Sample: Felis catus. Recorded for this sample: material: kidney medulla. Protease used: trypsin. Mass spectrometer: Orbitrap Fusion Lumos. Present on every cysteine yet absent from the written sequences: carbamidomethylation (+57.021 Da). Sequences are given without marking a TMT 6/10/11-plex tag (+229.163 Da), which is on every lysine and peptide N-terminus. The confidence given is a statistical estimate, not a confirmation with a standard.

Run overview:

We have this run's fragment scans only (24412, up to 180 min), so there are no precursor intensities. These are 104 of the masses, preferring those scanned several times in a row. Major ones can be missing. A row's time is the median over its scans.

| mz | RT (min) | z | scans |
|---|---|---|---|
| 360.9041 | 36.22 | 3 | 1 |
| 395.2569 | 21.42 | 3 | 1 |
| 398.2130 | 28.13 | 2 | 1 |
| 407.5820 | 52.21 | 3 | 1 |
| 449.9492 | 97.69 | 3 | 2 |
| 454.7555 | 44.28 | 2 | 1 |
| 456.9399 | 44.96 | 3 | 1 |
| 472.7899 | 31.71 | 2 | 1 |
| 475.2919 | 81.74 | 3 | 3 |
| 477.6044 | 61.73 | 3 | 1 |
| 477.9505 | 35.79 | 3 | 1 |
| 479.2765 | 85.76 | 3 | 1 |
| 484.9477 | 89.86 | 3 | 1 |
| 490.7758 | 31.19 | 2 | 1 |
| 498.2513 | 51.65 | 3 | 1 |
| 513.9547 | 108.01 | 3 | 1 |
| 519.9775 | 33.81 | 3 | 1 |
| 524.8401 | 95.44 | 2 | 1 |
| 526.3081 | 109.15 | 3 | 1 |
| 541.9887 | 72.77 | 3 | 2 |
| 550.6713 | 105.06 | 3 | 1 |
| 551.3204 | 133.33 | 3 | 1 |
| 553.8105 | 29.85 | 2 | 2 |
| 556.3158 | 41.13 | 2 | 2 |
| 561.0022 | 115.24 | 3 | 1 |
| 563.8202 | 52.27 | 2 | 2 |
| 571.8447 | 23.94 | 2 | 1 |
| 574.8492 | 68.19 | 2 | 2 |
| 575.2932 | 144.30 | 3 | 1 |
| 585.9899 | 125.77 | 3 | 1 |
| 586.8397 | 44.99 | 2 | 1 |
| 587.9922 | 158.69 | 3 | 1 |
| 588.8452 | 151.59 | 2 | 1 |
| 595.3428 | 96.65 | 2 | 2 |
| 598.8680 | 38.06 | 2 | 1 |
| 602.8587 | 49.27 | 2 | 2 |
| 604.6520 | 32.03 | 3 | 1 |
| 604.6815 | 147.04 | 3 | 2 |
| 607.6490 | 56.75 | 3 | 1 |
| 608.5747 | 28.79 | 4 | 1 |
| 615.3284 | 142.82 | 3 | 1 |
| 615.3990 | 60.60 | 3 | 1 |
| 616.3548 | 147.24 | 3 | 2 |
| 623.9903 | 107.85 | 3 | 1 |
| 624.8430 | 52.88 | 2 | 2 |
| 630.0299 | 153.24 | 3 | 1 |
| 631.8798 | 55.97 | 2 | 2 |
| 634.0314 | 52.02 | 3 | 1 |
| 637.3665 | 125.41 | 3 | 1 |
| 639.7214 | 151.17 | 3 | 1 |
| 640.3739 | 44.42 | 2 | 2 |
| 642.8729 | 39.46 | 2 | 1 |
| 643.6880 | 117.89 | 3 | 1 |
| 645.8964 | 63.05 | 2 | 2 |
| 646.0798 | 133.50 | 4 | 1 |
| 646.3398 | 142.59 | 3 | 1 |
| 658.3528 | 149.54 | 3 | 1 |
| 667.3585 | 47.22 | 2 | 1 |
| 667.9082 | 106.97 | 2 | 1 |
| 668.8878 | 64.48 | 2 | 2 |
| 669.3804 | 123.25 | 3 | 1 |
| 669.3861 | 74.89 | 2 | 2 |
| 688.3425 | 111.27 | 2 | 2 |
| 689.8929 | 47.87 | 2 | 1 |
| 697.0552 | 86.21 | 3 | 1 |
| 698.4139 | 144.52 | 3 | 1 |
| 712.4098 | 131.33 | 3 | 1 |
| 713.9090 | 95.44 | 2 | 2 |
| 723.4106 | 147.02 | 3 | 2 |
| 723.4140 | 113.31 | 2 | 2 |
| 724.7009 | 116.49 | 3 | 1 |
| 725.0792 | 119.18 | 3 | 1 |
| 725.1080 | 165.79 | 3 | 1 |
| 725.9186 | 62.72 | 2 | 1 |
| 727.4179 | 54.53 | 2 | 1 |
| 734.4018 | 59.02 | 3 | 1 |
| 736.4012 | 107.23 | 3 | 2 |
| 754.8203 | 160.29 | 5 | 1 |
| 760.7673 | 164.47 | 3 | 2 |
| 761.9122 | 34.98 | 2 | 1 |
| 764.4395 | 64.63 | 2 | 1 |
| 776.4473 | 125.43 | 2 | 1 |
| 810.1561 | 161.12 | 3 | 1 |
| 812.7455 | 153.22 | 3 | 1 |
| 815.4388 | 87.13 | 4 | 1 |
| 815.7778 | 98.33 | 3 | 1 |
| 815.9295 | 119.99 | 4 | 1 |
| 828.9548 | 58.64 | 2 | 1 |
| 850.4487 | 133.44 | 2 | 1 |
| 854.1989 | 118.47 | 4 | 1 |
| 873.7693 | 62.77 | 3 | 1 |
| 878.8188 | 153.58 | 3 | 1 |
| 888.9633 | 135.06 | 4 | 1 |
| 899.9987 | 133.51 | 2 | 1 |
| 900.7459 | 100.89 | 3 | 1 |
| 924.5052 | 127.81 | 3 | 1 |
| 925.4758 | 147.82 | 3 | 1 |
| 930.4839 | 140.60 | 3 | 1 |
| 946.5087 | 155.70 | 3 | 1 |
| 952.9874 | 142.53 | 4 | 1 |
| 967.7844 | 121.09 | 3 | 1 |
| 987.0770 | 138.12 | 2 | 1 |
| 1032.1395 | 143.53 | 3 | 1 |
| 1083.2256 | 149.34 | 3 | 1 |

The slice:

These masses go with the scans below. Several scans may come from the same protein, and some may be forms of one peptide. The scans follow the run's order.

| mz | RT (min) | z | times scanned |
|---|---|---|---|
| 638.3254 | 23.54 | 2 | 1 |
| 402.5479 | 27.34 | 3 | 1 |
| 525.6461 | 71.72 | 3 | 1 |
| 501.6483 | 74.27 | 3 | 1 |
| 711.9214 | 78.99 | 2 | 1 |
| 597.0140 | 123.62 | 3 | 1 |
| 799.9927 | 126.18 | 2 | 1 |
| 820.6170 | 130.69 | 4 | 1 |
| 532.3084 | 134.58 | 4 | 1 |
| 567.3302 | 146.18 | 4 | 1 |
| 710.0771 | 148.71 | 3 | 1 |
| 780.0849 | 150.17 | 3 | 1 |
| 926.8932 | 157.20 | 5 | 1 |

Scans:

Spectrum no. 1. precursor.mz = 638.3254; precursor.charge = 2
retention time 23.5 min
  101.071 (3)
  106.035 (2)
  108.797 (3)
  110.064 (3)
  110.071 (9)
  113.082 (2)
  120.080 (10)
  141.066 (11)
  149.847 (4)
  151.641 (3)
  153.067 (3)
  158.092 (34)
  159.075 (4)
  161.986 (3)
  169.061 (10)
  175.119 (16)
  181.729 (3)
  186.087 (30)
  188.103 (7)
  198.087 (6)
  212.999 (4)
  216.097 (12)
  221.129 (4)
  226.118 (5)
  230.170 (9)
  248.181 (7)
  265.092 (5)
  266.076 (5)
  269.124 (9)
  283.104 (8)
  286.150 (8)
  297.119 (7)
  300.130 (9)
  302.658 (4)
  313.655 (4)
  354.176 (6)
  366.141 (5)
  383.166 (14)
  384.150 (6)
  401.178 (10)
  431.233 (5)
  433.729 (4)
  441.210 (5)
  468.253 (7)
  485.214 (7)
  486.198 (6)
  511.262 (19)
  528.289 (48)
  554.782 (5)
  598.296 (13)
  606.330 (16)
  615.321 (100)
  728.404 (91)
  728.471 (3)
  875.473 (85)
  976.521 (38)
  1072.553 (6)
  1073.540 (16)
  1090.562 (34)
Top hit: none found

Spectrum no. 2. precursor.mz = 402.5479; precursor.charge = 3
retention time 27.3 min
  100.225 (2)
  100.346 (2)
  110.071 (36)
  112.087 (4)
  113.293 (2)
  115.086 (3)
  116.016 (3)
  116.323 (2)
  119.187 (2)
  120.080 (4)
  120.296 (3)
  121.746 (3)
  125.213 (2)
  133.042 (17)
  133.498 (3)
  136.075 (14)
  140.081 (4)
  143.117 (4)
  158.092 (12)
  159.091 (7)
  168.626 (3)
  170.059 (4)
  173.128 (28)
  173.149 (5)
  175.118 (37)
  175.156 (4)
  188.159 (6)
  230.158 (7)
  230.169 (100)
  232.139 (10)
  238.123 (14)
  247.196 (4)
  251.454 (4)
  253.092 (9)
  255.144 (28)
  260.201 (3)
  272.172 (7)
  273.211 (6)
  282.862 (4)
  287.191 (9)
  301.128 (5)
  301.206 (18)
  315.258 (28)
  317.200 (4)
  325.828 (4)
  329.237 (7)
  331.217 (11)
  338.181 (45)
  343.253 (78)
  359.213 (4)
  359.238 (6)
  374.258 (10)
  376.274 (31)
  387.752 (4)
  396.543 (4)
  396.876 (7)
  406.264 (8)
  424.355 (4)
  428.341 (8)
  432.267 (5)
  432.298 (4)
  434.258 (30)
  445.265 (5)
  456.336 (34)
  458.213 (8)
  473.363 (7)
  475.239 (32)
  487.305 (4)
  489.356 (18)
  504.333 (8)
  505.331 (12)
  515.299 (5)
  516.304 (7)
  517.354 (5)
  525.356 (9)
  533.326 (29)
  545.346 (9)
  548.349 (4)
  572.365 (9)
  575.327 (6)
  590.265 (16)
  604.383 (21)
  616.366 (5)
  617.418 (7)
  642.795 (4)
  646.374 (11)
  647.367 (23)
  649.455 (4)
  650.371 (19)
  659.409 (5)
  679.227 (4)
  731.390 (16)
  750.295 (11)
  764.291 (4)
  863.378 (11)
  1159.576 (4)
Top hit: LLCDHYR
Probability: 99%
Alternatives: n/a
Peak annotations:
imm. H 110.07
imm. R-NH3 112.09
imm. C(cam) 133.04
imm. Y 136.08
y1-NH3 158.09
y1 175.12
whole tag 230.17
y3²⁺ 238.12
a1 315.26
y2 338.18
b1 343.25
prec-H2O³⁺ 396.54
a2 428.34
b2 456.34
y3-NH3 458.21
y3 475.24
y4 590.27
b3 616.37
b4 731.39
y5 750.30
y6 863.38

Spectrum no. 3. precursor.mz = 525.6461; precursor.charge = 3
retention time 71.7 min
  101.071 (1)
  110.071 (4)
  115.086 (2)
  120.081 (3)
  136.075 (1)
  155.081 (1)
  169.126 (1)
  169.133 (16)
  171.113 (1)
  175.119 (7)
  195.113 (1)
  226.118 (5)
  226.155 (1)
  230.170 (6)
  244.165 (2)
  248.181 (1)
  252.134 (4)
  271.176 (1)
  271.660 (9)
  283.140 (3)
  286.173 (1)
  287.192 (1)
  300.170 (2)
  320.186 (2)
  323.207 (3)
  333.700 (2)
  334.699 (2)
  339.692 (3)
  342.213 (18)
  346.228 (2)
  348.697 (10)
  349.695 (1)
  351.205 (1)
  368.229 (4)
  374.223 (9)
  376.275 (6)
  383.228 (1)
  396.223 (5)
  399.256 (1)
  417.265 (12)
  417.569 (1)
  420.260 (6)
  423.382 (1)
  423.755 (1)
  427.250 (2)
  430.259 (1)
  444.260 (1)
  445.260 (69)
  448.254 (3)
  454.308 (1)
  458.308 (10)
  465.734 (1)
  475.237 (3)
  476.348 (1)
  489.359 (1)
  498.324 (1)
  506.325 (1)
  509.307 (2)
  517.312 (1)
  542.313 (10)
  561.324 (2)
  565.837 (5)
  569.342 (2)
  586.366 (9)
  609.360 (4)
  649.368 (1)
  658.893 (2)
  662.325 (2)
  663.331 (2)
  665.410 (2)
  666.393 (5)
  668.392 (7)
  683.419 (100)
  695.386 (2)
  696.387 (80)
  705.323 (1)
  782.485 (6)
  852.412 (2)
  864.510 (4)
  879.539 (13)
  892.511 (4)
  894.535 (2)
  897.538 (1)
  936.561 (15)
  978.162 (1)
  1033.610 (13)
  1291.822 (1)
Top hit: GSAPPGPVPQGLIR
Probability: 99%
Alternatives: n/a
Peak annotations:
imm. Q 101.07
int(PG) 155.08
int(GL) 171.11
y1 175.12
int(PP) 195.11
int(PQ) 226.12
whole tag 230.17
int(PPG) 252.13
y2-NH3 271.18
int(PQG) 283.14
b1 287.19
y6-NH3²⁺ 333.70
y6²⁺ 342.21
a2 346.23
b2 374.22
int(PQGL) 396.22
a3 417.27
b3-H2O 427.25
b3 445.26
int(PPGPV) 448.25
y4 458.31
int(PQGLI) 509.31
y10²⁺ 517.31
b4 542.31
y11²⁺ 565.84
y5-NH3 569.34
y5 586.37
y6-NH3 666.39
a6 668.39
y6 683.42
b6 696.39
y7 782.49
a8 864.51
y8 879.54
b8 892.51
y9 936.56
y10 1033.61

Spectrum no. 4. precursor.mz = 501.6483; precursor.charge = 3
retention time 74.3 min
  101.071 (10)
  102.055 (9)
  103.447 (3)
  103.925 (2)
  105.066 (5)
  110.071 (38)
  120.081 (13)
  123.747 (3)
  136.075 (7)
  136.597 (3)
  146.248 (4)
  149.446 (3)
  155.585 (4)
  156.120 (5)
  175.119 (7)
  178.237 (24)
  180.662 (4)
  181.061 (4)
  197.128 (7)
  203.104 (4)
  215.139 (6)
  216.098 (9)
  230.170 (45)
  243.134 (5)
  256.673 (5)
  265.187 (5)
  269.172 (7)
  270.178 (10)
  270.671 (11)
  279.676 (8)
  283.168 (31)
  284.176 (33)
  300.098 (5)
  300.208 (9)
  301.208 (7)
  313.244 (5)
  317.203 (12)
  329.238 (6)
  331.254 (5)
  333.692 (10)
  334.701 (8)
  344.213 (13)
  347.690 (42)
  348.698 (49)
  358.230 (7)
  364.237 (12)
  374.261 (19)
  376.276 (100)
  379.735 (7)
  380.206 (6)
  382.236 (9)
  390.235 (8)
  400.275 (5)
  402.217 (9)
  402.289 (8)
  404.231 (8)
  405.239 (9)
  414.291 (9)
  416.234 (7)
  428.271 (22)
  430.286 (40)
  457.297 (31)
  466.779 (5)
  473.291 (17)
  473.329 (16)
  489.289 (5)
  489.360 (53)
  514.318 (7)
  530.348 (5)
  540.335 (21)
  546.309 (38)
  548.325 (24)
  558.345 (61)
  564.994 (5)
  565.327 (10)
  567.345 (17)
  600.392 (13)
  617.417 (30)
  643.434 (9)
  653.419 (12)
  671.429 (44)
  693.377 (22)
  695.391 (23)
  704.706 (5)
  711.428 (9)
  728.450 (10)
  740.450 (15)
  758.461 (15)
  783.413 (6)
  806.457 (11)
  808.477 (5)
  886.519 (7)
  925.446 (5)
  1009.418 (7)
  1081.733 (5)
Top hit: NLTLSQQLK
Probability: 99%
Alternatives: n/a
Peak annotations:
imm. Q 101.07
whole tag 230.17
b1 344.21
y1 376.28
b2 457.30
y2 489.36
a3 530.35
b3-H2O 540.34
b3 558.35
y3-NH3 600.39
y3 617.42
a4 643.43
b4-H2O 653.42
b4 671.43
y4-NH3 728.45
b5-H2O 740.45
b5 758.46
b6 886.52

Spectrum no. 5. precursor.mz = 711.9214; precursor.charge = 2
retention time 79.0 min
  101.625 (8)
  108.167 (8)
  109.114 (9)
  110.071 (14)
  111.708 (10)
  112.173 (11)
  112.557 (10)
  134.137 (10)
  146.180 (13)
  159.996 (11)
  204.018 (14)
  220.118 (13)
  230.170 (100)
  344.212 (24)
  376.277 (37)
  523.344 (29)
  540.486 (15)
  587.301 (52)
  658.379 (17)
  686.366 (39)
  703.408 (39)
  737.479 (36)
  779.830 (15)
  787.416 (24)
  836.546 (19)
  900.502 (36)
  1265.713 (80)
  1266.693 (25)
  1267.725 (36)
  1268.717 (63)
Top hit: NNEVTLFK
Probability: 99%
Alternatives: n/a
Peak annotations:
whole tag 230.17
b1 344.21
y1 376.28
y2 523.34
b3 587.30
b4 686.37
prec-NH3²⁺ 703.41
y4 737.48
b5 787.42
y5 836.55
b6 900.50

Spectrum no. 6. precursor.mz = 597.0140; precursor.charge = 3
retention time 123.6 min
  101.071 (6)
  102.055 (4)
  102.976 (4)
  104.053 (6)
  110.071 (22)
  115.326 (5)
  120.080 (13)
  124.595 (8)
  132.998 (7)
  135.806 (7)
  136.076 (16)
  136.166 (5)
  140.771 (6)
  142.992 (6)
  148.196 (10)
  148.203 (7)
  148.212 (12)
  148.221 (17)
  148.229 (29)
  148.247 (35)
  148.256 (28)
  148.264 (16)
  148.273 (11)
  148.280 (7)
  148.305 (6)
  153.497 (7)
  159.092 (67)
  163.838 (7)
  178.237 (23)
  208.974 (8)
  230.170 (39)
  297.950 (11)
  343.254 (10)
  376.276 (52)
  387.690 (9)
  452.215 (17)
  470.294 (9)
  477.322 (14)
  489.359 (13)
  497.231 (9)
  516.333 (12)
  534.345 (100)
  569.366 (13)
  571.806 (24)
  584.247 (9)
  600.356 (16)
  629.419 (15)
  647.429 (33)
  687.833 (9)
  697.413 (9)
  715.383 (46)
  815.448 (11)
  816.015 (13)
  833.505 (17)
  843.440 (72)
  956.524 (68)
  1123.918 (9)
Top hit: LEQDQLWIGTK
Probability: 99%
Alternatives: n/a
Peak annotations:
imm. Q 101.07
imm. E 102.06
imm. W 159.09
whole tag 230.17
b1 343.25
y1 376.28
y2 477.32
y3-H2O 516.33
y3 534.35
b3 600.36
y4-H2O 629.42
y4 647.43
b4 715.38
a5 815.45
y5 833.51
b5 843.44
b6 956.52

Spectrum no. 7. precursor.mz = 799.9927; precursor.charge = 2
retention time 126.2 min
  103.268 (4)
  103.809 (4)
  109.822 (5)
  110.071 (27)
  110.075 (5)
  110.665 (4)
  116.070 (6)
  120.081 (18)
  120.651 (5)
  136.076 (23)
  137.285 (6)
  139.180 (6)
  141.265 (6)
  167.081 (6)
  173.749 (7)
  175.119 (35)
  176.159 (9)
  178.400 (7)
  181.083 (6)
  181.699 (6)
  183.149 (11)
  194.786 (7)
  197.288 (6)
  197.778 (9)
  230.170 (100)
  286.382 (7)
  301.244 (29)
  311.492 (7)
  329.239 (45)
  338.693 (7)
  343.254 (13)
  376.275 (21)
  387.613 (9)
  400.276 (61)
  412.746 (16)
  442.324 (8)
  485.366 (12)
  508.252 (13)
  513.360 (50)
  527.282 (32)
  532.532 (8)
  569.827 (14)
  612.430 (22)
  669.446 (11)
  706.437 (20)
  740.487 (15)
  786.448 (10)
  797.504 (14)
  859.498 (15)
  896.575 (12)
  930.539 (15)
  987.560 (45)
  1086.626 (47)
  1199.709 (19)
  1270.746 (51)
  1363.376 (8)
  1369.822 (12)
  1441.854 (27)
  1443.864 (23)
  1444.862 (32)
Top hit: VAIVGAGVSGLASIR
Probability: 99%
Alternatives: n/a
Peak annotations:
y1 175.12
whole tag 230.17
a1 301.24
b1 329.24
b2 400.28
a3 485.37
b3 513.36
b4 612.43
b5 669.45
b6 740.49
b7 797.50
y9 859.50
b8 896.58
y10 930.54
y11 987.56
y12 1086.63
y13 1199.71
y14 1270.75

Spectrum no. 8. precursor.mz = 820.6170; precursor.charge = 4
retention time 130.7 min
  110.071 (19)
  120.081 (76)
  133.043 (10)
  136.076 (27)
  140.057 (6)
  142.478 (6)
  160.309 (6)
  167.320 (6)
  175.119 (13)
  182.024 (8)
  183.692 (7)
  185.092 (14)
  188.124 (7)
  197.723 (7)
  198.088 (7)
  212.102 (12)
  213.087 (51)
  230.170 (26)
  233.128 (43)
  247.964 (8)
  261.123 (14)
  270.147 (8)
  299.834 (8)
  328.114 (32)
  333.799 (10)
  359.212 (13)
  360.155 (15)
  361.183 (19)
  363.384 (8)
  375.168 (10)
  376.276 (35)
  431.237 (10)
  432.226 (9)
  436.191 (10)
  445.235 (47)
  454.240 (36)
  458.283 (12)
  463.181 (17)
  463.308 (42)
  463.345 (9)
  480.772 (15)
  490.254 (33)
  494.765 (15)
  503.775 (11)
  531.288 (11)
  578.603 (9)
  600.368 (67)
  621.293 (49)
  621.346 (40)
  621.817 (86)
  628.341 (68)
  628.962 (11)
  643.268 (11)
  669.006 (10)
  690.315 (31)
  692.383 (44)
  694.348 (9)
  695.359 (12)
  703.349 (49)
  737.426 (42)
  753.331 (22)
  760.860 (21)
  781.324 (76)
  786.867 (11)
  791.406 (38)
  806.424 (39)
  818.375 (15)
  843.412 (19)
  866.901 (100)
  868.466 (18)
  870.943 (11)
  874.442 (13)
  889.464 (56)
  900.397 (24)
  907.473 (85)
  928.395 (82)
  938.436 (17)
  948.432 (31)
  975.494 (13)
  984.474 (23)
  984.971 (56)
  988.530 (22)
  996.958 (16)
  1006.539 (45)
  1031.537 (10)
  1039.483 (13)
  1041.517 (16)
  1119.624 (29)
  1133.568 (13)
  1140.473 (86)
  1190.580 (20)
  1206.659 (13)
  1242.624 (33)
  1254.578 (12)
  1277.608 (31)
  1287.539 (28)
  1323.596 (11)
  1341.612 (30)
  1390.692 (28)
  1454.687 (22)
Top hit: EMMCFPDFPYPDDYPNYMHHSK
Probability: 99%
Alternatives: n/a
Peak annotations:
imm. H 110.07
imm. F 120.08
imm. C(cam) 133.04
imm. Y 136.08
int(PD-CO) 185.09
int(PN) 212.10
int(PD) 213.09
whole tag 230.17
int(PY-CO) 233.13
int(PY) 261.12
int(PDD) 328.11
b1 359.21
int(FPD) 360.16
int(YPN) 375.17
y1 376.28
y2 463.31
b2 490.25
y3 600.37
b3 621.29
y8²⁺ 621.82
int(PNYMH) 643.27
y9-H2O²⁺ 694.35
y9²⁺ 703.35
y4 737.43
a4 753.33
y10²⁺ 760.86
b4 781.32
y11²⁺ 818.38
y12²⁺ 866.90
y5 868.47
a5 900.40
b5 928.40
y13²⁺ 948.43
y14²⁺ 996.96
y6 1031.54
b7 1140.47
y8 1242.62
b8 1287.54

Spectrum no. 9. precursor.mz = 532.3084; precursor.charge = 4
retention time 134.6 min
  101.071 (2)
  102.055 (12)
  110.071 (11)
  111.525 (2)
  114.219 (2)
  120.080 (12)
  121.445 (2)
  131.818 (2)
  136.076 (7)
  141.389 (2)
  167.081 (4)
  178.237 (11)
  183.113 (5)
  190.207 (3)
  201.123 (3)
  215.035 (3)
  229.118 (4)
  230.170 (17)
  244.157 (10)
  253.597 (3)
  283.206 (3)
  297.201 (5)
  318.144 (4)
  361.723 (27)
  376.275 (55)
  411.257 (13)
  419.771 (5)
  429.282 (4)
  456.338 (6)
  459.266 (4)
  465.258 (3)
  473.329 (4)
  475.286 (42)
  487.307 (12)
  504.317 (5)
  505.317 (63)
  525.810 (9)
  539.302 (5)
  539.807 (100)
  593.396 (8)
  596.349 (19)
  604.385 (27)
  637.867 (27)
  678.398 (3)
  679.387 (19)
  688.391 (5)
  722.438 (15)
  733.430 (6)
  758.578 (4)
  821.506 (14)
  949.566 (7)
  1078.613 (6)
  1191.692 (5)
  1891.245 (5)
Top hit: LLHEVQELTTEVEK
Probability: 99%
Alternatives: n/a
Peak annotations:
imm. Q 101.07
imm. E 102.06
imm. H 110.07
int(EV-CO) 201.12
int(EV) 229.12
whole tag 230.17
y2-H2O²⁺ 244.16
b3²⁺ 297.20
b4²⁺ 361.72
y1 376.28
b5²⁺ 411.26
b2 456.34
b6²⁺ 475.29
y2-H2O 487.31
y2 505.32
b7²⁺ 539.81
b3 593.40
b8²⁺ 596.35
y3 604.39
b9-H2O²⁺ 637.87
b10-H2O²⁺ 688.39
b4 722.44
y4 733.43
b5 821.51
b6 949.57
b7 1078.61
b8 1191.69

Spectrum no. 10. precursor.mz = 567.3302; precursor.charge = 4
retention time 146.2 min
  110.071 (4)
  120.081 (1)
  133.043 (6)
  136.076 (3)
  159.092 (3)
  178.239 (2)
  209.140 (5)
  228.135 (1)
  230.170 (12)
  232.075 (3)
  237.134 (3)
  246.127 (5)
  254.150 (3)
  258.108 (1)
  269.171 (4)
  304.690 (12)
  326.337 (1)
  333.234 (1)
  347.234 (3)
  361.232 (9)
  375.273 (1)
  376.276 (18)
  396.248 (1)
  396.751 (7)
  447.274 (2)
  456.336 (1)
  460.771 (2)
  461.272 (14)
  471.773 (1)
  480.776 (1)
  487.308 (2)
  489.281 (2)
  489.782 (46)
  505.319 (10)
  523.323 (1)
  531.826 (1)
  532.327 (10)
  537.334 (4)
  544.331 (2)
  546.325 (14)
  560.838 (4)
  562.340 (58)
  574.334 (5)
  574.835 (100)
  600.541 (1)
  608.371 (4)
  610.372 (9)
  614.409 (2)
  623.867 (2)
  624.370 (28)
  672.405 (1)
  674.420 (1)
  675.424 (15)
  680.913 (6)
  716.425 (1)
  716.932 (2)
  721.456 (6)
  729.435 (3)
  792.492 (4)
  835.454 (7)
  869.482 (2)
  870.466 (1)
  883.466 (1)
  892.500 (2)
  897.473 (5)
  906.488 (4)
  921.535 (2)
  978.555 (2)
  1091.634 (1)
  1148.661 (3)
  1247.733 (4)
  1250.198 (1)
Top hit: VAHALAEGLGVIACIGEK
Probability: 99%
Alternatives: n/a
Peak annotations:
imm. H 110.07
imm. C(cam) 133.04
int(GLG) 228.14
whole tag 230.17
int(AC) 232.08
int(AEG) 258.11
b3²⁺ 269.17
b4²⁺ 304.69
b5²⁺ 361.23
y1 376.28
b6²⁺ 396.75
b7²⁺ 461.27
b8-H2O²⁺ 480.78
y2-H2O 487.31
b8²⁺ 489.78
y2 505.32
b3 537.33
y3-H2O 544.33
b9²⁺ 546.33
y3 562.34
b10²⁺ 574.84
b4 608.37
b11²⁺ 624.37
y4 675.42
b12²⁺ 680.91
b13²⁺ 716.43
b13²⁺ 13C 716.93
b5 721.46
b6 792.49
y5 835.45
y6 906.49
b7 921.54
b8 978.56
b9 1091.63
b10 1148.66
b11 1247.73

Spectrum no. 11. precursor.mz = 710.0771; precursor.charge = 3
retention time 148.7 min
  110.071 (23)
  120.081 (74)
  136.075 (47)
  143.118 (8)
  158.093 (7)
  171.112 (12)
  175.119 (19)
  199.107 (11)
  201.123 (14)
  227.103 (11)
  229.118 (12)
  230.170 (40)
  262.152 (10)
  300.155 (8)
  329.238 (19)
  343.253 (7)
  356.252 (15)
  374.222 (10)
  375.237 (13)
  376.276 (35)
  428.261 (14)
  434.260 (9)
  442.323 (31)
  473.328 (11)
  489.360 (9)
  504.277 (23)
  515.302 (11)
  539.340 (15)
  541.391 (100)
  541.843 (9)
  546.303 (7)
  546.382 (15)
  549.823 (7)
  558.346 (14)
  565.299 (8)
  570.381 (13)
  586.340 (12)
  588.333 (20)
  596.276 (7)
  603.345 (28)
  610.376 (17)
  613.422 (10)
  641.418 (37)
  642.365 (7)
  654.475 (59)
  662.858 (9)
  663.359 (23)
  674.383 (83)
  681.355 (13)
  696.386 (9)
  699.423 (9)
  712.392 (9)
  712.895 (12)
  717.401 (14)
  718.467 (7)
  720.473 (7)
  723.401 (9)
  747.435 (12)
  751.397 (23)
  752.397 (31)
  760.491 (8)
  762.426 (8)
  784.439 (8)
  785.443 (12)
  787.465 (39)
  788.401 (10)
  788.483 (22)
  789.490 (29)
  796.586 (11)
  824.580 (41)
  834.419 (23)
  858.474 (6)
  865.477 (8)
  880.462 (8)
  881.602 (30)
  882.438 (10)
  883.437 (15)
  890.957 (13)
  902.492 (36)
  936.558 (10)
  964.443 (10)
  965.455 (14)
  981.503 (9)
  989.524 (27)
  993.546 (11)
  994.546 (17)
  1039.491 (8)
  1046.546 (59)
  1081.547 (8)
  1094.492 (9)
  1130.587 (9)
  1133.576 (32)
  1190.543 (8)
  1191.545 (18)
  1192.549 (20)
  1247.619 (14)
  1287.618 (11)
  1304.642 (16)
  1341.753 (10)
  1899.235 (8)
Top hit: VLVIGLGNSGSDIAVELSR
Probability: 99%
Alternatives: n/a
Peak annotations:
y1-NH3 158.09
y1 175.12
whole tag 230.17
y2 262.15
int(DIA) 300.16
b1 329.24
y3 375.24
b2 442.32
y4 504.28
b3 541.39
y5 603.35
b4 654.48
y6 674.38
y7 787.47
a6 796.59
b6 824.58
b7 881.60
y8 902.49
y9 989.52
y10 1046.55
y11 1133.58
y12 1247.62
y13-NH3 1287.62
y13 1304.64
b12 1341.75

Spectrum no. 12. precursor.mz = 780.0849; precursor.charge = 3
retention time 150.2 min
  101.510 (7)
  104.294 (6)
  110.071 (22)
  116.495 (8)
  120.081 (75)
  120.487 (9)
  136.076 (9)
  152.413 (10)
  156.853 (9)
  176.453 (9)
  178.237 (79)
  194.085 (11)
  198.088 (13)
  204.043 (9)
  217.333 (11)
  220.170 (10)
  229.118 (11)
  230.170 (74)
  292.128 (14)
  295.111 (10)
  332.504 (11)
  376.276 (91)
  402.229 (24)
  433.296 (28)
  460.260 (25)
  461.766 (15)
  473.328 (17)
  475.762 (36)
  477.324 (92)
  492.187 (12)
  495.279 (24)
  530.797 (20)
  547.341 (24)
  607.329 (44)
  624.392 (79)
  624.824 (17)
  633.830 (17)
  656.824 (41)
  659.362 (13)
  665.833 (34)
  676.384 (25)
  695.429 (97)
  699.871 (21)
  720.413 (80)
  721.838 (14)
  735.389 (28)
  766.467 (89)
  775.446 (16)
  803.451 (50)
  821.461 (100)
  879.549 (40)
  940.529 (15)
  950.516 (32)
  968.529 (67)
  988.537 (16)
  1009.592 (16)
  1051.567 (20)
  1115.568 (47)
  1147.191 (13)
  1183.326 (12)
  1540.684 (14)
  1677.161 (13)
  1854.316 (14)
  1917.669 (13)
Top hit: TEFLTFM(ox)NTELAAFTK
Probability: 99%
Alternatives: n/a
Peak annotations:
imm. F 120.08
whole tag 230.17
int(FM(ox)) 295.11
y1 376.28
b2 460.26
y2 477.32
b3 607.33
y3 624.39
y4 695.43
b4 720.41
y5 766.47
b5-H2O 803.45
b5 821.46
y6 879.55
a6 940.53
b6-H2O 950.52
b6 968.53
b7-CH4SO 1051.57
b7 1115.57

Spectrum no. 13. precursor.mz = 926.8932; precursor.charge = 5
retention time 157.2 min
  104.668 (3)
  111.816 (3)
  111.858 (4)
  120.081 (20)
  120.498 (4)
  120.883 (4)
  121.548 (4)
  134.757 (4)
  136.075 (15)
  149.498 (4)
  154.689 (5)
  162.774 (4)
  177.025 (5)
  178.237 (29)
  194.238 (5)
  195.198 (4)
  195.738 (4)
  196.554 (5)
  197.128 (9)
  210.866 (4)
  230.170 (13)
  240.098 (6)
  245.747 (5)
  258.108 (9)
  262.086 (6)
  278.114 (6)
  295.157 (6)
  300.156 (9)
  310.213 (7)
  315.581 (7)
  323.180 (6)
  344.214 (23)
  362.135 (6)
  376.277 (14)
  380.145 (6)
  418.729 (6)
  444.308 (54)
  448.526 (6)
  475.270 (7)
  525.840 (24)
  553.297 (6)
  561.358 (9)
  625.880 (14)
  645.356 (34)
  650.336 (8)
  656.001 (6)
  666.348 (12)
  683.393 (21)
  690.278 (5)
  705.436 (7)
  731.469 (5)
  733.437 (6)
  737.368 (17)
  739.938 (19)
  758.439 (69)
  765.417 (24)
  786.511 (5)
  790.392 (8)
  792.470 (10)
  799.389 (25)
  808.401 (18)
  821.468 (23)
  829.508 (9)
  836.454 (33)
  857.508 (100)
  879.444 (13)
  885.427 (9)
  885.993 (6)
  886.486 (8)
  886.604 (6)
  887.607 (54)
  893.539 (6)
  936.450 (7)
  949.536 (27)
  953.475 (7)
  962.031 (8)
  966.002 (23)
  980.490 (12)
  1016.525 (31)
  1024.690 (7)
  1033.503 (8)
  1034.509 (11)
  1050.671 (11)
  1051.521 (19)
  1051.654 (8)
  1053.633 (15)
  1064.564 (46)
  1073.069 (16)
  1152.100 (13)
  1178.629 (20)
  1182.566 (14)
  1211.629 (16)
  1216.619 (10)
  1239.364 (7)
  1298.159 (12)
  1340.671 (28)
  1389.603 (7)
Top hit: NPFGLVPVLENSQGQLIYESAITCEYLDEAYPGKK
Probability: 99%
Alternatives: n/a
Peak annotations:
imm. F 120.08
imm. Y 136.08
int(VP) 197.13
whole tag 230.17
int(TC) 262.09
int(LVP) 310.21
b1 344.21
int(YES-H2O) 362.14
y1 376.28
int(YES) 380.15
y4²⁺ 444.31
y5²⁺ 525.84
int(PVLEN) 553.30
y6²⁺ 561.36
y7²⁺ 625.88
b4 645.36
y8²⁺ 683.39
y9²⁺ 739.94
b5 758.44
y10²⁺ 821.47
a6 829.51
b6 857.51
y11²⁺ 885.99
y4 887.61
y12²⁺ 966.00
y13²⁺ 1016.53
y5 1050.67
b8 1053.63
y14-NH3²⁺ 1064.56
y14²⁺ 1073.07
y16²⁺ 1152.10
y17²⁺ 1216.62
y18²⁺ 1298.16

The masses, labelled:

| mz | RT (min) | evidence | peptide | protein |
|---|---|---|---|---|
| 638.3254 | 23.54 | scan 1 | no label | - |
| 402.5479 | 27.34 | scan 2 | LLCDHYR | AIMP2 |
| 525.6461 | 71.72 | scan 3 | GSAPPGPVPQGLIR | GSTO1 |
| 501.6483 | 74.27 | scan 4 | NLTLSQQLK | PGM2 |
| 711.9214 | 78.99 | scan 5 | NNEVTLFK | Flavin-containing monooxygenase (A0ABI7WA93) |
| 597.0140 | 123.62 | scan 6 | LEQDQLWIGTK | UBFD1 |
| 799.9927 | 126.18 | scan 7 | VAIVGAGVSGLASIR | Flavin-containing monooxygenase (A0ABI7WA93) |
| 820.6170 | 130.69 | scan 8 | EMMCFPDFPYPDDYPNYMHHSK | Flavin-containing monooxygenase (A0ABI7WA93) |
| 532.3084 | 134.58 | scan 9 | LLHEVQELTTEVEK | DCTN2 |
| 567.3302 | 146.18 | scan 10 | VAHALAEGLGVIACIGEK | USP5 |
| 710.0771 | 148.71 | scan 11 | VLVIGLGNSGSDIAVELSR | Flavin-containing monooxygenase (A0ABI7WA93) |
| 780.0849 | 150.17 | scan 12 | TEFLTFM(ox)NTELAAFTK | S100A11 |
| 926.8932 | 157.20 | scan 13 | NPFGLVPVLENSQGQLIYESAITCEYLDEAYPGKK | GSTO1 |

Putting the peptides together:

- Scans 3 and 13: 2 peptides of Glutathione-dependent dehydroascorbate reductase (GSTO1, A0ABI7VZB1). These scans cover residues 87-100 and 142-176 of its 316 residues.
- Scans 5, 7, 8 and 11: 4 peptides of Flavin-containing monooxygenase (LOC101086441, A0ABI7WA93). These scans cover residues 5-19, 65-86, 187-205 and 347-354 of its 532 residues.